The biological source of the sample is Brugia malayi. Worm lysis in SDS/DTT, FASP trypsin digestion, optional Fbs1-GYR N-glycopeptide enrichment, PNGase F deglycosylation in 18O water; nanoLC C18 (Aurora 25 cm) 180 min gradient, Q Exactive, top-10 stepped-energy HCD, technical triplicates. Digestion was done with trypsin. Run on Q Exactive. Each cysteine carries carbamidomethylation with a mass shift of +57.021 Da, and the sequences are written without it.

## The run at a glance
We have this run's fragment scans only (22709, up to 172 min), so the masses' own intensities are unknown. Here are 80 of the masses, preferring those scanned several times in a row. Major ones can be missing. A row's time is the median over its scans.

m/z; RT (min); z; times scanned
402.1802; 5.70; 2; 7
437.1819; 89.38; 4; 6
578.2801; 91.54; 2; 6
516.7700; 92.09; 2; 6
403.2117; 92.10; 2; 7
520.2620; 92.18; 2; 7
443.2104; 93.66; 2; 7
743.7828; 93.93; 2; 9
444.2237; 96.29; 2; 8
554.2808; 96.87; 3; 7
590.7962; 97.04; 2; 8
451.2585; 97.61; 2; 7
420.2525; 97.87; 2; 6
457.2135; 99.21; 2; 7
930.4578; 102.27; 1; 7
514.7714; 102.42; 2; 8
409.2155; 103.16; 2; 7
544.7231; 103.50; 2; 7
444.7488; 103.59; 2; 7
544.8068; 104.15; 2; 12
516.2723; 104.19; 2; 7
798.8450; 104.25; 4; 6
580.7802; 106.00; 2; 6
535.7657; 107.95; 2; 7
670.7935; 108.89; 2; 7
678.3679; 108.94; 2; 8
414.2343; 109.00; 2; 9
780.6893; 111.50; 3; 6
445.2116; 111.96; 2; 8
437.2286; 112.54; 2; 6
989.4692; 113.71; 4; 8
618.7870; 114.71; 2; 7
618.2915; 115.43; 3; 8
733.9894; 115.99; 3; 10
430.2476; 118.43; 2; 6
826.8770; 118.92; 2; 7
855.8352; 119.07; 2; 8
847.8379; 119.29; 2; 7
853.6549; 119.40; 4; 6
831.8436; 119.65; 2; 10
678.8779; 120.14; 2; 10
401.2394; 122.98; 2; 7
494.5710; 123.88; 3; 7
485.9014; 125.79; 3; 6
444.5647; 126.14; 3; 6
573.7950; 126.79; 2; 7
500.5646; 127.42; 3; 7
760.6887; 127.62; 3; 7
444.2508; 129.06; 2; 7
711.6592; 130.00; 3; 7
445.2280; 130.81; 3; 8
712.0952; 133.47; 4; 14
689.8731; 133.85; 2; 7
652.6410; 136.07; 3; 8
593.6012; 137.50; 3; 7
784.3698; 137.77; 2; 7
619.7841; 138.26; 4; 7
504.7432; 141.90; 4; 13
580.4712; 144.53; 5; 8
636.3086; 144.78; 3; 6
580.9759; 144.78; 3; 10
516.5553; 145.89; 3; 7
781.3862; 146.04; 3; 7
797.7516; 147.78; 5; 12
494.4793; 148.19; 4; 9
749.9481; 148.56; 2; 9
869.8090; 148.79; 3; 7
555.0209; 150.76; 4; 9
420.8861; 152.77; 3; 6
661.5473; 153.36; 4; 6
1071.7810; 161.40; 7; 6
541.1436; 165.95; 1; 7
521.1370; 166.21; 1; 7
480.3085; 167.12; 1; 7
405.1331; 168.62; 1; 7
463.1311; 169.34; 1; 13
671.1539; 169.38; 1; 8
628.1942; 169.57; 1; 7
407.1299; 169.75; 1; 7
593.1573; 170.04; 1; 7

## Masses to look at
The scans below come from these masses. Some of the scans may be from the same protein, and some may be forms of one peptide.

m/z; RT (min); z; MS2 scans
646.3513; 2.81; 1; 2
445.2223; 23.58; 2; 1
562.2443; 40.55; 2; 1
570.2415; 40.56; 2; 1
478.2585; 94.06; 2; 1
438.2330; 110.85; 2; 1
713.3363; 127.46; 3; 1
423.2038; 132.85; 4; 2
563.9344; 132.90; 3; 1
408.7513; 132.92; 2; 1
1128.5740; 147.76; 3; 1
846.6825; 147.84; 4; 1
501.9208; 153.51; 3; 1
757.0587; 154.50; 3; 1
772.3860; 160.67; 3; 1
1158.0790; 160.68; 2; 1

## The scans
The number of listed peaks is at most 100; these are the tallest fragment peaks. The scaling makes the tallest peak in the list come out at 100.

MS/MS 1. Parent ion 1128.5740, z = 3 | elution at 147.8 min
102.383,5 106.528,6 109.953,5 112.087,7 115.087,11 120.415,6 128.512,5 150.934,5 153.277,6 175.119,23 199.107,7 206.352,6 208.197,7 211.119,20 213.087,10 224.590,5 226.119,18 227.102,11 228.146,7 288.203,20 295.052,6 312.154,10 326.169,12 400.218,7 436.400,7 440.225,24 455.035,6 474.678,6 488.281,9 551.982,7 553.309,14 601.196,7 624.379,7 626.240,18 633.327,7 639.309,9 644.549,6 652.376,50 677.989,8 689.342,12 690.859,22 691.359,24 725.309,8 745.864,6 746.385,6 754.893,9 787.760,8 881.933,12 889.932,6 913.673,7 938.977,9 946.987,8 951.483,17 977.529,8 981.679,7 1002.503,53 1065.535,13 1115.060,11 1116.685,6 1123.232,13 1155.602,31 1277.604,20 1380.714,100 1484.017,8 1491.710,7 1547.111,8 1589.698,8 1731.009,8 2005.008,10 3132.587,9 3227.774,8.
Rank 1: ARPDIVPSDGGPDVVESALQPQPEVVQDAEIR
ID confidence: good, 90%
Protein: Beta'-coat protein (Bma-copb-2, A0A0H5SR49)
Peak identities: imm(R-NH3) at 112.087, y1 at 175.119, int PE-CO at 199.107, b2-NH3 at 211.119, int PD at 213.087, int QP at 226.119, int PE at 227.102, b2 at 228.146, y2 at 288.203, int PDV at 312.154, int PDI at 326.169, y3-NH3 at 400.218, b4 at 440.225, y4 at 488.281, b5 at 553.309, a6 at 624.379, y11-H2O++ at 633.327, b13++ at 639.309, b6 at 652.376, y12++ at 690.859, y12++ M+1 at 691.359, y13++ at 754.893, b18++ at 881.933, b9 at 951.483, b20++ at 1002.503, b11 at 1065.535, b22++ at 1115.060, y10 at 1155.602, b13 at 1277.604, y12 at 1380.714

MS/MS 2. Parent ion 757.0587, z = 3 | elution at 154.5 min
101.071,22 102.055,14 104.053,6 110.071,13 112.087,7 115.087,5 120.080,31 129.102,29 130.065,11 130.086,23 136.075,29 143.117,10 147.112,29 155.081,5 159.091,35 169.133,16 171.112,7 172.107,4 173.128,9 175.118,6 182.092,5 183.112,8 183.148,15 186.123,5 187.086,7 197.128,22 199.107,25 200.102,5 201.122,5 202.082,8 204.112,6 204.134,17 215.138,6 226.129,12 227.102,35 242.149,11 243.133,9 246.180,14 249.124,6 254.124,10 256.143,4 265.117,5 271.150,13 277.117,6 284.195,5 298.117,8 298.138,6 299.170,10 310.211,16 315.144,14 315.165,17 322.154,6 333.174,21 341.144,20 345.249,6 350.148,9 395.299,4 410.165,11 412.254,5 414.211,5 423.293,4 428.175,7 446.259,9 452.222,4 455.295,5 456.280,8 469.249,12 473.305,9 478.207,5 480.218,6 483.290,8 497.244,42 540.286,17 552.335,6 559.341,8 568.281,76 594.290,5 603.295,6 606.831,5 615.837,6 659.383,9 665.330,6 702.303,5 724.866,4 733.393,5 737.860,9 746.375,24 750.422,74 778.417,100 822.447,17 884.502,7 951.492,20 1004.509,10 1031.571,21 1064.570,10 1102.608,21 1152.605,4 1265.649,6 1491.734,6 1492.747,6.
Rank 1: RNPEAPLPENSLEYWQVVK
ID confidence: firm, 99%
Protein: Bm2762, isoform a (bma-ssb-1, A0A0K0J7C2)
Peak identities: imm(Q) at 101.071, imm(E) at 102.055, imm(R-NH3) at 112.087, y1-H2O at 129.102, y1-NH3 at 130.086, imm(Y) at 136.075, y1 at 147.112, imm(W) at 159.091, y3++ at 173.128, int SL-H2O at 183.112, int PE-CO at 199.107, int SL at 201.122, int NS at 202.082, int LE-CO at 215.138, int PE at 227.102, int LE at 243.133, y2 at 246.180, b4++ at 249.124, b2-NH3 at 254.124, b2 at 271.150, int PEA at 298.138, int WQ at 315.144, int NSL at 315.165, int YW-CO at 322.154, b6++ at 333.174, int NPE at 341.144, y3 at 345.249, int YW at 350.148, int WQV at 414.211, int PENS at 428.175, y4-H2O at 455.295, y4-NH3 at 456.280, a4 at 469.249, y4 at 473.305, int YWQ at 478.207, b4-NH3 at 480.218, b4 at 497.244, a5 at 540.286, b5 at 568.281, b11-H2O++ at 594.290, b11++ at 603.295, y5 at 659.383, b6 at 665.330, y12-NH3++ at 737.860, y12++ at 746.375, a7 at 750.422, b7 at 778.417, y6 at 822.447, y7 at 951.492, b9 at 1004.509, y8 at 1064.570, y10 at 1265.649, y12 at 1491.734, y12 M+1 at 1492.747

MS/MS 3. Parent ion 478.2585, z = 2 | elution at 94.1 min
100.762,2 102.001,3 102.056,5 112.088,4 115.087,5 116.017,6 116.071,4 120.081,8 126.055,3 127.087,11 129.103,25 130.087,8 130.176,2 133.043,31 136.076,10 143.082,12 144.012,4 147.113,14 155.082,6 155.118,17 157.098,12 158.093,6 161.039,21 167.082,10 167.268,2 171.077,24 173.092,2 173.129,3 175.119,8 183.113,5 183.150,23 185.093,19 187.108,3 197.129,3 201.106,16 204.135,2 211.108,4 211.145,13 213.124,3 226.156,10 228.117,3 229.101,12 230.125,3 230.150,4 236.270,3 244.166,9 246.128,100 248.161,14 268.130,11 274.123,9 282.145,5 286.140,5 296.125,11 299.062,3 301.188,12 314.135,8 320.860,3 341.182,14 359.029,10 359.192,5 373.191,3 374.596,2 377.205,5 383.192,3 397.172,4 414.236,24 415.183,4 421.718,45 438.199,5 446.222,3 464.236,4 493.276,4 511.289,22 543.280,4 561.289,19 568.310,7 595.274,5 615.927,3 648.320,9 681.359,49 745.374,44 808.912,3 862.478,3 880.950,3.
Rank 1: LPPSPSETK
ID confidence: firm, 99%
Protein: TPR_REGION domain-containing protein (Bma-hip-1, A0A4E9F4S3)
Peak identities: imm(E) at 102.056, y1-H2O at 129.103, y1-NH3 at 130.087, y1 at 147.113, a2 at 183.150, b2 at 211.145, y2-H2O at 230.150, y2 at 248.161, int PPS at 282.145, int PSE-H2O at 296.125, int PSE at 314.135, y3-H2O at 359.192, y7++ at 373.191, y3 at 377.205, int PSET at 415.183, y8++ at 421.718, y4-H2O at 446.222, y4 at 464.236, y5-H2O at 543.280, y5 at 561.289, int PPSPSE at 595.274, y6 at 648.320, y7 at 745.374

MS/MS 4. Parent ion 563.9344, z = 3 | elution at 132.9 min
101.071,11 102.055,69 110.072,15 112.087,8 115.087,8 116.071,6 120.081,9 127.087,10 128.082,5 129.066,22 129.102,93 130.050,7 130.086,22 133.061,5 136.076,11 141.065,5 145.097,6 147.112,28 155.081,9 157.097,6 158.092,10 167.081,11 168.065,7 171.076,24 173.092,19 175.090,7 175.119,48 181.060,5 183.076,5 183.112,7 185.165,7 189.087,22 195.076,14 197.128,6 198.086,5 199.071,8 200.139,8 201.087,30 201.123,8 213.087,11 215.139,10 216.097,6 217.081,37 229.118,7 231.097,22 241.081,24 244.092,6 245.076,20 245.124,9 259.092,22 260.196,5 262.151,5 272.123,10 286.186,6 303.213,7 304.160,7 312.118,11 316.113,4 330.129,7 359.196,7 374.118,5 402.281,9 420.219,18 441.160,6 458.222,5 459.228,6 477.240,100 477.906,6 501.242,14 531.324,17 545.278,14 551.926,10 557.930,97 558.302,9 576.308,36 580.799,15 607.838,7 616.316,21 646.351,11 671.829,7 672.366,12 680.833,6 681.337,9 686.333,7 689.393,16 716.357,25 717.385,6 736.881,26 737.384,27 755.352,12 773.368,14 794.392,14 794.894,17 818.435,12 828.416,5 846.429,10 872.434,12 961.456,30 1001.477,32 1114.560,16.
Rank 1: EEAEAAKDEADEVKR
ID confidence: firm, 99%
Protein: BMA-LEV-11, isoform b (Bma-lev-11, A0A0J9YAZ2)
Peak identities: a1 at 102.055, imm(R-NH3) at 112.087, y1-NH3 at 158.092, y1 at 175.119, a2 at 231.097, b2-H2O at 241.081, b2 at 259.092, int AEA at 272.123, y2-NH3 at 286.186, y2 at 303.213, b3-H2O at 312.118, int DEA at 316.113, b3 at 330.129, y6++ at 359.196, y3 at 402.281, b4-H2O at 441.160, y13+++ at 477.906, y4 at 531.324, y9++ at 545.278, precursor-H2O+++ at 557.930, y10++ at 580.799, y11++ at 616.316, y5 at 646.351, y12-H2O++ at 671.829, y12++ at 680.833, y12++ M+1 at 681.337, y13++ at 716.357, y6 at 717.385, y7-H2O at 828.416, y7 at 846.429, y8 at 961.456

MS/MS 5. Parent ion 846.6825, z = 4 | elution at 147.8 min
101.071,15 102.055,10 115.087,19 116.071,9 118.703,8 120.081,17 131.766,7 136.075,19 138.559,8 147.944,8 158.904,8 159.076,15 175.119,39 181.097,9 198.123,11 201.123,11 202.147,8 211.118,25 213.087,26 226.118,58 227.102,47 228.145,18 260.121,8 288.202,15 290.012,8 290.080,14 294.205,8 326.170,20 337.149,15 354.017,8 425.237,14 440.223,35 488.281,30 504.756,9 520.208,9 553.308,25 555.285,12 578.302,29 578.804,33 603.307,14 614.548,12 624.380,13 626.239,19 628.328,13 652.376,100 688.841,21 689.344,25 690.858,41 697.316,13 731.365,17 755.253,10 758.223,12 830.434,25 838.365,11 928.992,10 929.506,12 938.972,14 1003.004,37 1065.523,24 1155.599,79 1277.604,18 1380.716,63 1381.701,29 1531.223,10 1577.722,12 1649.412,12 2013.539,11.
Same neutral mass as scan 1, in a different charge state and at about the same time. Recurring here: scan 1's b11, b13, y1, y2, y4, y10, y12 and y12++.
Rank 1: ARPDIVPSDGGPDVVESALQPQPEVVQDAEIR
ID confidence: firm, 99%
Protein: Beta'-coat protein (Bma-copb-2, A0A0H5SR49)
Peak identities: imm(Q) at 101.071, imm(E) at 102.055, int SA at 159.076, y1 at 175.119, int QP-CO at 198.123, b2-NH3 at 211.118, int PD at 213.087, int QP at 226.118, int PE at 227.102, b2 at 228.145, y2 at 288.202, int PDI at 326.170, int PDIV at 425.237, b4 at 440.223, y4 at 488.281, b10++ at 504.756, b5 at 553.308, y10++ at 578.302, y10++ M+1 at 578.804, y5 at 603.307, a6 at 624.380, b6 at 652.376, b14++ at 688.841, b14++ M+1 at 689.344, y12++ at 690.858, y6 at 731.365, y7 at 830.434, y8 at 929.506, b11 at 1065.523, y10 at 1155.599, b13 at 1277.604, y12 at 1380.716

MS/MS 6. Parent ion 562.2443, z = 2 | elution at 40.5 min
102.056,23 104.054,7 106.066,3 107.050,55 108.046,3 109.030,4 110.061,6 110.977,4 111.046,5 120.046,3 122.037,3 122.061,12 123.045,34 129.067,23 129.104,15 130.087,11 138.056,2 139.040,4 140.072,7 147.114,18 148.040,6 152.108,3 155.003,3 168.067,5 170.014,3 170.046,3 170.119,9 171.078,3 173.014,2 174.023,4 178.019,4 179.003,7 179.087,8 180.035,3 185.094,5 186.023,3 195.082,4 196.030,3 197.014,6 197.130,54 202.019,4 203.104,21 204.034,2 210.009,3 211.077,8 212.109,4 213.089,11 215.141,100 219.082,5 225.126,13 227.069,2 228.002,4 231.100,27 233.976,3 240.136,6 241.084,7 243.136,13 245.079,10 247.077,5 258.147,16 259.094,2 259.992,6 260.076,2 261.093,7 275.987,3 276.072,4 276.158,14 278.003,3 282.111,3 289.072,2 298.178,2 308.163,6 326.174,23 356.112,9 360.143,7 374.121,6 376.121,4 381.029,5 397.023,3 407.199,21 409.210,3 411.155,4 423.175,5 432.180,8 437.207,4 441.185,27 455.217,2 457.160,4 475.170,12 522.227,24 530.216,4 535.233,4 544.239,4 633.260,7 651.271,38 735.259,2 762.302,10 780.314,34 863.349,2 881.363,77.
Rank 1: EITEEDMEK
ID confidence: firm, 99%
Protein: TPR_REGION domain-containing protein (Bma-hip-1, A0A4E9F4S3)
Peak identities: a1 at 102.056, imm(M) at 104.054, y1-H2O at 129.104, y1-NH3 at 130.087, y1 at 147.114, int TE-CO at 203.104, int TE-H2O at 213.089, a2 at 215.141, int DM-CO at 219.082, b2-H2O at 225.126, int ED-H2O at 227.069, int TE at 231.100, int EE-H2O at 241.084, b2 at 243.136, int ED at 245.079, int DM at 247.077, y2-H2O at 258.147, int EE at 259.094, int ME at 261.093, y2 at 276.158, b3-H2O at 326.174, int EED-H2O at 356.112, int TEE at 360.143, int EED at 374.121, int EDM at 376.121, y3 at 407.199, y7-H2O++ at 432.180, y7++ at 441.185, b4-H2O at 455.217, int TEED at 475.170, y4 at 522.227, y5-H2O at 633.260, y5 at 651.271, y6-H2O at 762.302, y6 at 780.314, y7-H2O at 863.349, y7 at 881.363

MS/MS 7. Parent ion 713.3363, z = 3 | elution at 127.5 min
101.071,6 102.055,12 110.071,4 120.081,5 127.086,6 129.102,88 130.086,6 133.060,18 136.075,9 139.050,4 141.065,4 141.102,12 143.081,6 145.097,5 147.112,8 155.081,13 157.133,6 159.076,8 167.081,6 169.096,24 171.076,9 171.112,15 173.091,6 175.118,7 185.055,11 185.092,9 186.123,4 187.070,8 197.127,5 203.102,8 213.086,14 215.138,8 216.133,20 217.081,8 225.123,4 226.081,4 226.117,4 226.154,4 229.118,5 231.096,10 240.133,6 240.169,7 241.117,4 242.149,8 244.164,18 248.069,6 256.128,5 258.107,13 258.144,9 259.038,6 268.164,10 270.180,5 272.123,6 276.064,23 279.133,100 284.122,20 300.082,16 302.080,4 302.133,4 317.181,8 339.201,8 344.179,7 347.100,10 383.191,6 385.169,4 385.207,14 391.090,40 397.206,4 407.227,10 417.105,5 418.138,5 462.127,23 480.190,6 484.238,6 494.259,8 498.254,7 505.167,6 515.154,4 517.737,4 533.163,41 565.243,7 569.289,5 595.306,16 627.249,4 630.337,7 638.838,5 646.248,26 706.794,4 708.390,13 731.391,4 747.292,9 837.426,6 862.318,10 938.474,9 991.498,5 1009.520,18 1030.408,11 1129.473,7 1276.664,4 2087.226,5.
Rank 1: none found

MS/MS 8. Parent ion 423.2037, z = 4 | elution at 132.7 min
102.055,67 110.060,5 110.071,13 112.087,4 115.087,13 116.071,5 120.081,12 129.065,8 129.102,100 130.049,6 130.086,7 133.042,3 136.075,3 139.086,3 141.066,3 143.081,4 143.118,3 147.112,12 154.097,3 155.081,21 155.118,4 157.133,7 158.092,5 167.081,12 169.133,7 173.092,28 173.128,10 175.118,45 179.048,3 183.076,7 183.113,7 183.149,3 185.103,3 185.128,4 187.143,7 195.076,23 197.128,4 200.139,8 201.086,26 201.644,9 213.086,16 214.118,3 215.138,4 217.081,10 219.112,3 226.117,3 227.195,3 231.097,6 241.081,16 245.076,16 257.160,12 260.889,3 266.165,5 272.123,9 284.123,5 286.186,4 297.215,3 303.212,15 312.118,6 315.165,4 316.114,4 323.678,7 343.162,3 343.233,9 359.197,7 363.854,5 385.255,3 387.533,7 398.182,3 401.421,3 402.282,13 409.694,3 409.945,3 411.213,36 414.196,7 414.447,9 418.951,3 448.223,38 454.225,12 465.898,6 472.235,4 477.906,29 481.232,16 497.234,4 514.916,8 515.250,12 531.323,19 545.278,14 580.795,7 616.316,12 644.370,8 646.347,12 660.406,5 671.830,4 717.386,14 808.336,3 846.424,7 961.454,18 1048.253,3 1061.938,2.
Same neutral mass as scan 4, at another charge and at about the same time. The peaks in common include that scan's y6, y6++, y7, y8, y9++, y10++, y11++ and y13+++.
Rank 1: EEAEAAKDEADEVKR
ID confidence: firm, 99%
Protein: BMA-LEV-11, isoform b (Bma-lev-11, A0A0J9YAZ2)
Peak identities: a1 at 102.055, imm(R-NH3) at 112.087, int AA-CO at 115.087, int AA at 143.081, y1-NH3 at 158.092, int EA-CO at 173.092, y1 at 175.118, int EA-H2O at 183.076, int AK at 200.139, int EA at 201.086, y3++ at 201.644, int DE-CO at 217.081, a2 at 231.097, b2-H2O at 241.081, int DE at 245.076, y4-H2O++ at 257.160, y4++ at 266.165, int AEA at 272.123, y2-NH3 at 286.186, y2 at 303.212, b3-H2O at 312.118, y5-NH3++ at 315.165, int DEA at 316.114, y5++ at 323.678, int AEAA at 343.162, y6++ at 359.197, y9+++ at 363.854, y3-NH3 at 385.255, y10+++ at 387.533, y3 at 402.282, y11+++ at 411.213, y12+++ at 454.225, int DEVK at 472.235, y13+++ at 477.906, y8++ at 481.232, y4 at 531.323, y9++ at 545.278, y10++ at 580.795, y11++ at 616.316, y5 at 646.347, y12-H2O++ at 671.830, y6 at 717.386, y7 at 846.424, y8 at 961.454

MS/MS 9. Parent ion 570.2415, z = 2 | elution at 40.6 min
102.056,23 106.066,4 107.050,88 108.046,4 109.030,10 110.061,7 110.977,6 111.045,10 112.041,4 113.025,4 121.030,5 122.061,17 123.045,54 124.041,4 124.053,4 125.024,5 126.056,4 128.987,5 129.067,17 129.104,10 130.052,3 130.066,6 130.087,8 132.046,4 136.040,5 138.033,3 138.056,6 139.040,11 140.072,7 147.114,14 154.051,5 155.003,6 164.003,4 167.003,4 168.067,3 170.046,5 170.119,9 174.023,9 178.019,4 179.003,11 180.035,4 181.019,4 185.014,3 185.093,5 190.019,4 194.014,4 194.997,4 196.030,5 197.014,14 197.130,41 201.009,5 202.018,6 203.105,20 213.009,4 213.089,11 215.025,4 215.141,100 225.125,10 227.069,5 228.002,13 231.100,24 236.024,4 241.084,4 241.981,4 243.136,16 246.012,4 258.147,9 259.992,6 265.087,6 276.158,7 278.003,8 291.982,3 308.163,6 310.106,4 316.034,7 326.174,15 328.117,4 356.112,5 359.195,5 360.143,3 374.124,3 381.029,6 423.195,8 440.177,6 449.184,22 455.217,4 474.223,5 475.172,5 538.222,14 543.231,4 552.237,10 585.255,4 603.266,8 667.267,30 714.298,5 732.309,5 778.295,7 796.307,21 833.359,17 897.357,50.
Relative to scan 6, this peptide measures about 15.99 Da heavier. The peaks in common include that scan's b2, y1 and y2. Moved by the same mass: scan 6's y3 to 423.195, y4 to 538.222, y5 to 667.267, y6 to 796.307, y7 to 897.357.
Rank 1: EITEEDM(ox)EK
ID confidence: firm, 99%
Protein: TPR_REGION domain-containing protein (Bma-hip-1, A0A4E9F4S3)
Peak identities: a1 at 102.056, y1-H2O at 129.104, y1-NH3 at 130.087, y1 at 147.114, a2 at 215.141, b2-H2O at 225.125, b2 at 243.136, y2-H2O at 258.147, y2 at 276.158, b3-H2O at 326.174, int EED-H2O at 356.112, y3-CH4SO at 359.195, int TEE at 360.143, int EED at 374.124, y3 at 423.195, y7-H2O++ at 440.177, y7++ at 449.184, b4-H2O at 455.217, y4-CH4SO at 474.223, int TEED at 475.172, y4 at 538.222, y5-CH4SO at 603.266, y5 at 667.267, y6-CH4SO at 732.309, y6-H2O at 778.295, y6 at 796.307, y7-CH4SO at 833.359, y7 at 897.357

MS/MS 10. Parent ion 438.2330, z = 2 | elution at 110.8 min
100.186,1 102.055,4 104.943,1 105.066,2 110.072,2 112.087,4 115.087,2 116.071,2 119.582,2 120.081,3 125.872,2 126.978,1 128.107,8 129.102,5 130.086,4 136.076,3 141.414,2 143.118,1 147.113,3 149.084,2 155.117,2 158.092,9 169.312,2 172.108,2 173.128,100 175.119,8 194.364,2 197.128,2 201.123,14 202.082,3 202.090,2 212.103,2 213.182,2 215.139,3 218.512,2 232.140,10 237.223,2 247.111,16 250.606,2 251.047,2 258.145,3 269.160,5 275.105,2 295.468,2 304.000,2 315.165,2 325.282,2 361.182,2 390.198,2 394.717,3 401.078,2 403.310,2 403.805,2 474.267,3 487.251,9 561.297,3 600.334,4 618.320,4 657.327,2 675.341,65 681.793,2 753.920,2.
Rank 1: SIGGSLEGR
ID confidence: firm, 99%
Protein: Acetyl-CoA hydrolase/transferase C-terminal domain-containing protein (bma-acer-1.1, A0A0H5S8H0)
Peak identities: imm(E) at 102.055, imm(R-NH3) at 112.087, y1-NH3 at 158.092, a2 at 173.128, y1 at 175.119, b2 at 201.123, int GGS at 202.082, y2 at 232.140, b3 at 258.145, b4 at 315.165, y3 at 361.182, y8++ at 394.717, y4 at 474.267, y5 at 561.297, y6 at 618.320, y7-H2O at 657.327, y7 at 675.341

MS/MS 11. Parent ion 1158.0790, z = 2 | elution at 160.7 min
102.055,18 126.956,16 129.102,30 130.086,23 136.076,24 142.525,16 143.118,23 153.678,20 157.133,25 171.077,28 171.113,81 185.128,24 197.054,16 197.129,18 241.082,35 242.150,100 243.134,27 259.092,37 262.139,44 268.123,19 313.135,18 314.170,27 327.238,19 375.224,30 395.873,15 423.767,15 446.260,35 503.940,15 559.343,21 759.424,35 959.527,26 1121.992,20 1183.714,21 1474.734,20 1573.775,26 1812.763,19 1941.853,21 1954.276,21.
Rank 1: VAALEEEVEEEQSLAELALDK
ID confidence: firm, 99%
Protein: Myosin heavy chain, nonmuscle type 1, putative (Bma-nmy-1, A0A4E9EPB8)
Peak identities: imm(E) at 102.055, y1-H2O at 129.102, y1-NH3 at 130.086, a2 at 143.118, int AL-CO at 157.133, b2 at 171.113, int AL at 185.128, int EE-H2O at 241.082, b3 at 242.150, int LE at 243.134, int EE at 259.092, y2 at 262.139, int ALE at 314.170, y3 at 375.224, y4 at 446.260, y5 at 559.343, y7 at 759.424, y13 at 1474.734

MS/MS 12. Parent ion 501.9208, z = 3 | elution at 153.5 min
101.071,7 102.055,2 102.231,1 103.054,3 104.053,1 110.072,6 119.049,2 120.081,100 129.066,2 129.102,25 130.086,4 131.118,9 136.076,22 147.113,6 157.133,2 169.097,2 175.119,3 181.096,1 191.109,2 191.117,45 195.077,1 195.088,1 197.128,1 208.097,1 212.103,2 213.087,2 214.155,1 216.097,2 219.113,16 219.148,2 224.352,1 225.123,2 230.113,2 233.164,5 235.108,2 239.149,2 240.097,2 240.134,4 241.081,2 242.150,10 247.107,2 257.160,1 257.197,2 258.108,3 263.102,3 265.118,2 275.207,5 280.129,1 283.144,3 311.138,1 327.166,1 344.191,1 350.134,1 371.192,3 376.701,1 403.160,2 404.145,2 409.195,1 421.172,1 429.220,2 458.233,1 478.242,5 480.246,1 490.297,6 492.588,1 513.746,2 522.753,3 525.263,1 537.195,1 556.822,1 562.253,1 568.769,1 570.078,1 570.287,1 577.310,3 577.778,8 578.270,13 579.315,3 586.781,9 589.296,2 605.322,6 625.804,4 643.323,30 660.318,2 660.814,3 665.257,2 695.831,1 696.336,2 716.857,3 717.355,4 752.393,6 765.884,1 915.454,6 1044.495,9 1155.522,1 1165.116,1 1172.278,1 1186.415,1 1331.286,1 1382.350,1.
Rank 1: AFLQEYFDSQKK
ID confidence: firm, 99%
Protein: 40S ribosomal protein S12 (bma-rps-12, A0A0J9XLT0)
Peak identities: imm(Q) at 101.071, imm(E) at 102.055, imm(F) at 120.081, y1-H2O at 129.102, y1-NH3 at 130.086, imm(Y) at 136.076, y1 at 147.113, a2 at 191.117, int LQ-CO at 214.155, int SQ at 216.097, b2 at 219.113, int QE-CO at 230.113, int FD-CO at 235.108, int QE-H2O at 240.097, int LQ at 242.150, int QK at 257.160, y2-H2O at 257.197, int QE at 258.108, int FD at 263.102, y2 at 275.207, int YF-CO at 283.144, int YF at 311.138, int SQK at 344.191, int FDS at 350.134, int LQE at 371.192, y6++ at 376.701, int QEY-H2O at 403.160, int QEY at 421.172, y10+++ at 429.220, y7++ at 458.233, y11+++ at 478.242, y4 at 490.297, y8-H2O++ at 513.746, y8++ at 522.753, y9-H2O++ at 577.778, y9-NH3++ at 578.270, y9++ at 586.781, b5 at 589.296, y5 at 605.322, y10++ at 643.323, y11++ at 716.857, y11++ M+1 at 717.355, y6 at 752.393, y7 at 915.454, y8 at 1044.495, y9-NH3 at 1155.522

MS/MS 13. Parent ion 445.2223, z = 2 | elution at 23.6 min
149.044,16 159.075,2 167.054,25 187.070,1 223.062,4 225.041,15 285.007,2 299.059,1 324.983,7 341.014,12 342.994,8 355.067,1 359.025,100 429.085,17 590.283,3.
Rank 1: DALAQESR
ID confidence: good, 90%
Protein: Myosin heavy chain, nonmuscle type 1, putative (Bma-nmy-1, A0A4E9EPB8)
Peak identities: a2 at 159.075, b2 at 187.070, y5 at 590.283

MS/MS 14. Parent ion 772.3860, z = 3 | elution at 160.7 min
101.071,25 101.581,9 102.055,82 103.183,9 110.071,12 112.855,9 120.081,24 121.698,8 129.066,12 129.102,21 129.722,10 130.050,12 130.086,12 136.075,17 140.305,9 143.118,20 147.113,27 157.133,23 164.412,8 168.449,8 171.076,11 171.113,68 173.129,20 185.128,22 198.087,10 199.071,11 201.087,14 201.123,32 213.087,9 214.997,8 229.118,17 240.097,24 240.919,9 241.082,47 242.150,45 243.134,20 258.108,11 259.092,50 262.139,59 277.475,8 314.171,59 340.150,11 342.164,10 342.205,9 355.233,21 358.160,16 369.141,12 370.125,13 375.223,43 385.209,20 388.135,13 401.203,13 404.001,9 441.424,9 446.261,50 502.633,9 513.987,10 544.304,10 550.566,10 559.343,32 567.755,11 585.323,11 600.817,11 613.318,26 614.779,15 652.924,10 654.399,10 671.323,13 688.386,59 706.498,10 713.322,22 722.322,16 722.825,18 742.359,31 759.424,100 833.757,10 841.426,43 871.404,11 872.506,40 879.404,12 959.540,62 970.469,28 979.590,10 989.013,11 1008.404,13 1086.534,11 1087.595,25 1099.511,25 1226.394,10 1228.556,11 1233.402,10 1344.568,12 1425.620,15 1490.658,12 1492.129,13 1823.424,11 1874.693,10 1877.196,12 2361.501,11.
The same neutral mass as scan 11, in a different charge state and at about the same time. The peaks in common include scan 11's b2, b3, y2, y3, y4, y5 and y7.
Rank 1: VAALEEEVEEEQSLAELALDK
ID confidence: firm, 99%
Protein: Myosin heavy chain, nonmuscle type 1, putative (Bma-nmy-1, A0A4E9EPB8)
Peak identities: imm(Q) at 101.071, imm(E) at 102.055, y1-H2O at 129.102, y1-NH3 at 130.086, a2 at 143.118, y1 at 147.113, int AL-CO at 157.133, b2 at 171.113, int SL-CO at 173.129, int AL at 185.128, int AE at 201.087, int SL at 201.123, int EV at 229.118, int EQ-H2O at 240.097, int EE-H2O at 241.082, b3 at 242.150, int LE at 243.134, int EQ at 258.108, int EE at 259.092, y2 at 262.139, int ALE at 314.171, int EEV-H2O at 340.150, b4 at 355.233, int EEV at 358.160, int EEE-H2O at 370.125, y3 at 375.223, int AALE at 385.209, int EEE at 388.135, int SLAE at 401.203, y4 at 446.261, y10++ at 544.304, y5 at 559.343, a6 at 585.323, b6 at 613.318, y6 at 688.386, b7 at 742.359, y7 at 759.424, b8 at 841.426, y8 at 872.506, y9 at 959.540, b9 at 970.469, y10 at 1087.595, b10 at 1099.511, b11 at 1228.556

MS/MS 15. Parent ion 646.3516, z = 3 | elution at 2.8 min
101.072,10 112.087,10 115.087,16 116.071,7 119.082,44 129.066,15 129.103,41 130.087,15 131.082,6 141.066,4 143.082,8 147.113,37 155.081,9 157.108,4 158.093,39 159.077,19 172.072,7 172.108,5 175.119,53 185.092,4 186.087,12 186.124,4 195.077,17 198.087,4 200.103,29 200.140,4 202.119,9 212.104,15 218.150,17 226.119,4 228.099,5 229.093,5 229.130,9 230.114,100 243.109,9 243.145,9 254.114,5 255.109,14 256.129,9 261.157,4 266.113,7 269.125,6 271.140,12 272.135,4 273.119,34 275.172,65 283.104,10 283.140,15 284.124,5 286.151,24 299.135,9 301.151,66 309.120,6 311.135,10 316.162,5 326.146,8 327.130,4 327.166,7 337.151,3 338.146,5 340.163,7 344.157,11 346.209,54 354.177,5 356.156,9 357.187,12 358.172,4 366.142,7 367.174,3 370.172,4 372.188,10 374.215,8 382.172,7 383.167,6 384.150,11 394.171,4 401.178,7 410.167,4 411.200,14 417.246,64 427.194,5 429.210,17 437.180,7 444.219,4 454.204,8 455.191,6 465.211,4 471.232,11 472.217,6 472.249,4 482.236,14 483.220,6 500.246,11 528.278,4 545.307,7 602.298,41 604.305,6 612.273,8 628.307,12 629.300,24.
Rank 1: no peptide assigned

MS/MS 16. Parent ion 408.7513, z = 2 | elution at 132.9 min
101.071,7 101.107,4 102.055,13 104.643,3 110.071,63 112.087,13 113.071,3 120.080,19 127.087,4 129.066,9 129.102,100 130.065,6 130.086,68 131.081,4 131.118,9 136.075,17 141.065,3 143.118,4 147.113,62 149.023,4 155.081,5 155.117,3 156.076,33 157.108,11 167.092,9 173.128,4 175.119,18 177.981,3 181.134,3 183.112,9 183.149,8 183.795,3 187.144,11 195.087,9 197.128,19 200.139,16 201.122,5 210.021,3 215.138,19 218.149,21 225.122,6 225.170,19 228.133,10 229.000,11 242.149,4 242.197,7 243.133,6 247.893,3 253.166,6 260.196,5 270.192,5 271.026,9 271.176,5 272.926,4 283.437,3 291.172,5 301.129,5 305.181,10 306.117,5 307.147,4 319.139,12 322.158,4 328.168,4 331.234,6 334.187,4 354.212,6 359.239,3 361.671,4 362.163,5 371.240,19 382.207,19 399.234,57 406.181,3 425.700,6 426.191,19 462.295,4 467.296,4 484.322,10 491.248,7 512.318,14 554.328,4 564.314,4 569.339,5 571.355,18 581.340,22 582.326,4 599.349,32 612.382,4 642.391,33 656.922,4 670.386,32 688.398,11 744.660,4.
Rank 1: RIEISAK
ID confidence: firm, 98%
Protein: Beta'-coat protein (Bma-copb-2, A0A0H5SR49)
Peak identities: imm(K) at 101.107, imm(E) at 102.055, imm(R-NH3) at 112.087, y1-H2O at 129.102, y1-NH3 at 130.086, y1 at 147.113, y2-H2O at 200.139, y2-NH3 at 201.122, y2 at 218.149, a2 at 242.197, b2-NH3 at 253.166, b2 at 270.192, b5-H2O++ at 291.172, y3 at 305.181, a3 at 371.240, b3-NH3 at 382.207, b3 at 399.234, a4 at 484.322, b4 at 512.318, a5 at 571.355, b5-H2O at 581.340, b5-NH3 at 582.326, b5 at 599.349, a6 at 642.391, b6 at 670.386

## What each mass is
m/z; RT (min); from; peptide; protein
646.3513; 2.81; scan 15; unlabelled; -
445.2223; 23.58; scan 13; DALAQESR; Bma-nmy-1
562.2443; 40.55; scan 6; EITEEDMEK; Bma-hip-1
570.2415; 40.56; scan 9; EITEEDM(ox)EK; Bma-hip-1
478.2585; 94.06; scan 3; LPPSPSETK; Bma-hip-1
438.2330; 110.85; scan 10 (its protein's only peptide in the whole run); SIGGSLEGR; bma-acer-1.1 (rests on one peptide)
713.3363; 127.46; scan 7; unlabelled; -
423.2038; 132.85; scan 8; EEAEAAKDEADEVKR; Bma-lev-11
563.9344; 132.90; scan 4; EEAEAAKDEADEVKR; Bma-lev-11
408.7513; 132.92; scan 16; RIEISAK; Bma-copb-2
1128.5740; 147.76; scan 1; ARPDIVPSDGGPDVVESALQPQPEVVQDAEIR; Bma-copb-2
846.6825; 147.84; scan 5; ARPDIVPSDGGPDVVESALQPQPEVVQDAEIR; Bma-copb-2
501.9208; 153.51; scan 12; AFLQEYFDSQKK; bma-rps-12
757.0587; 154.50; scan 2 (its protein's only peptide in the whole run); RNPEAPLPENSLEYWQVVK; bma-ssb-1 (rests on one peptide)
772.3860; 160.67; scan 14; VAALEEEVEEEQSLAELALDK; Bma-nmy-1
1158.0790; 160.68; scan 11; VAALEEEVEEEQSLAELALDK; Bma-nmy-1

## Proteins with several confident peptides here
- Scans 1, 5 and 16: 2 peptides of Beta'-coat protein (Bma-copb-2, A0A0H5SR49). These scans cover residues 463-469 and 993-1024 of its 1058 residues.
- Scans 3, 6 and 9: 2 peptides of TPR_REGION domain-containing protein (Bma-hip-1, A0A4E9F4S3). These scans cover residues 41-49 and 97-105 of its 367 residues.
- Scans 11, 13 and 14: 2 peptides of Myosin heavy chain, nonmuscle type 1, putative (Bma-nmy-1, A0A4E9EPB8). These scans cover residues 1469-1476 and 1732-1752 of its 1968 residues.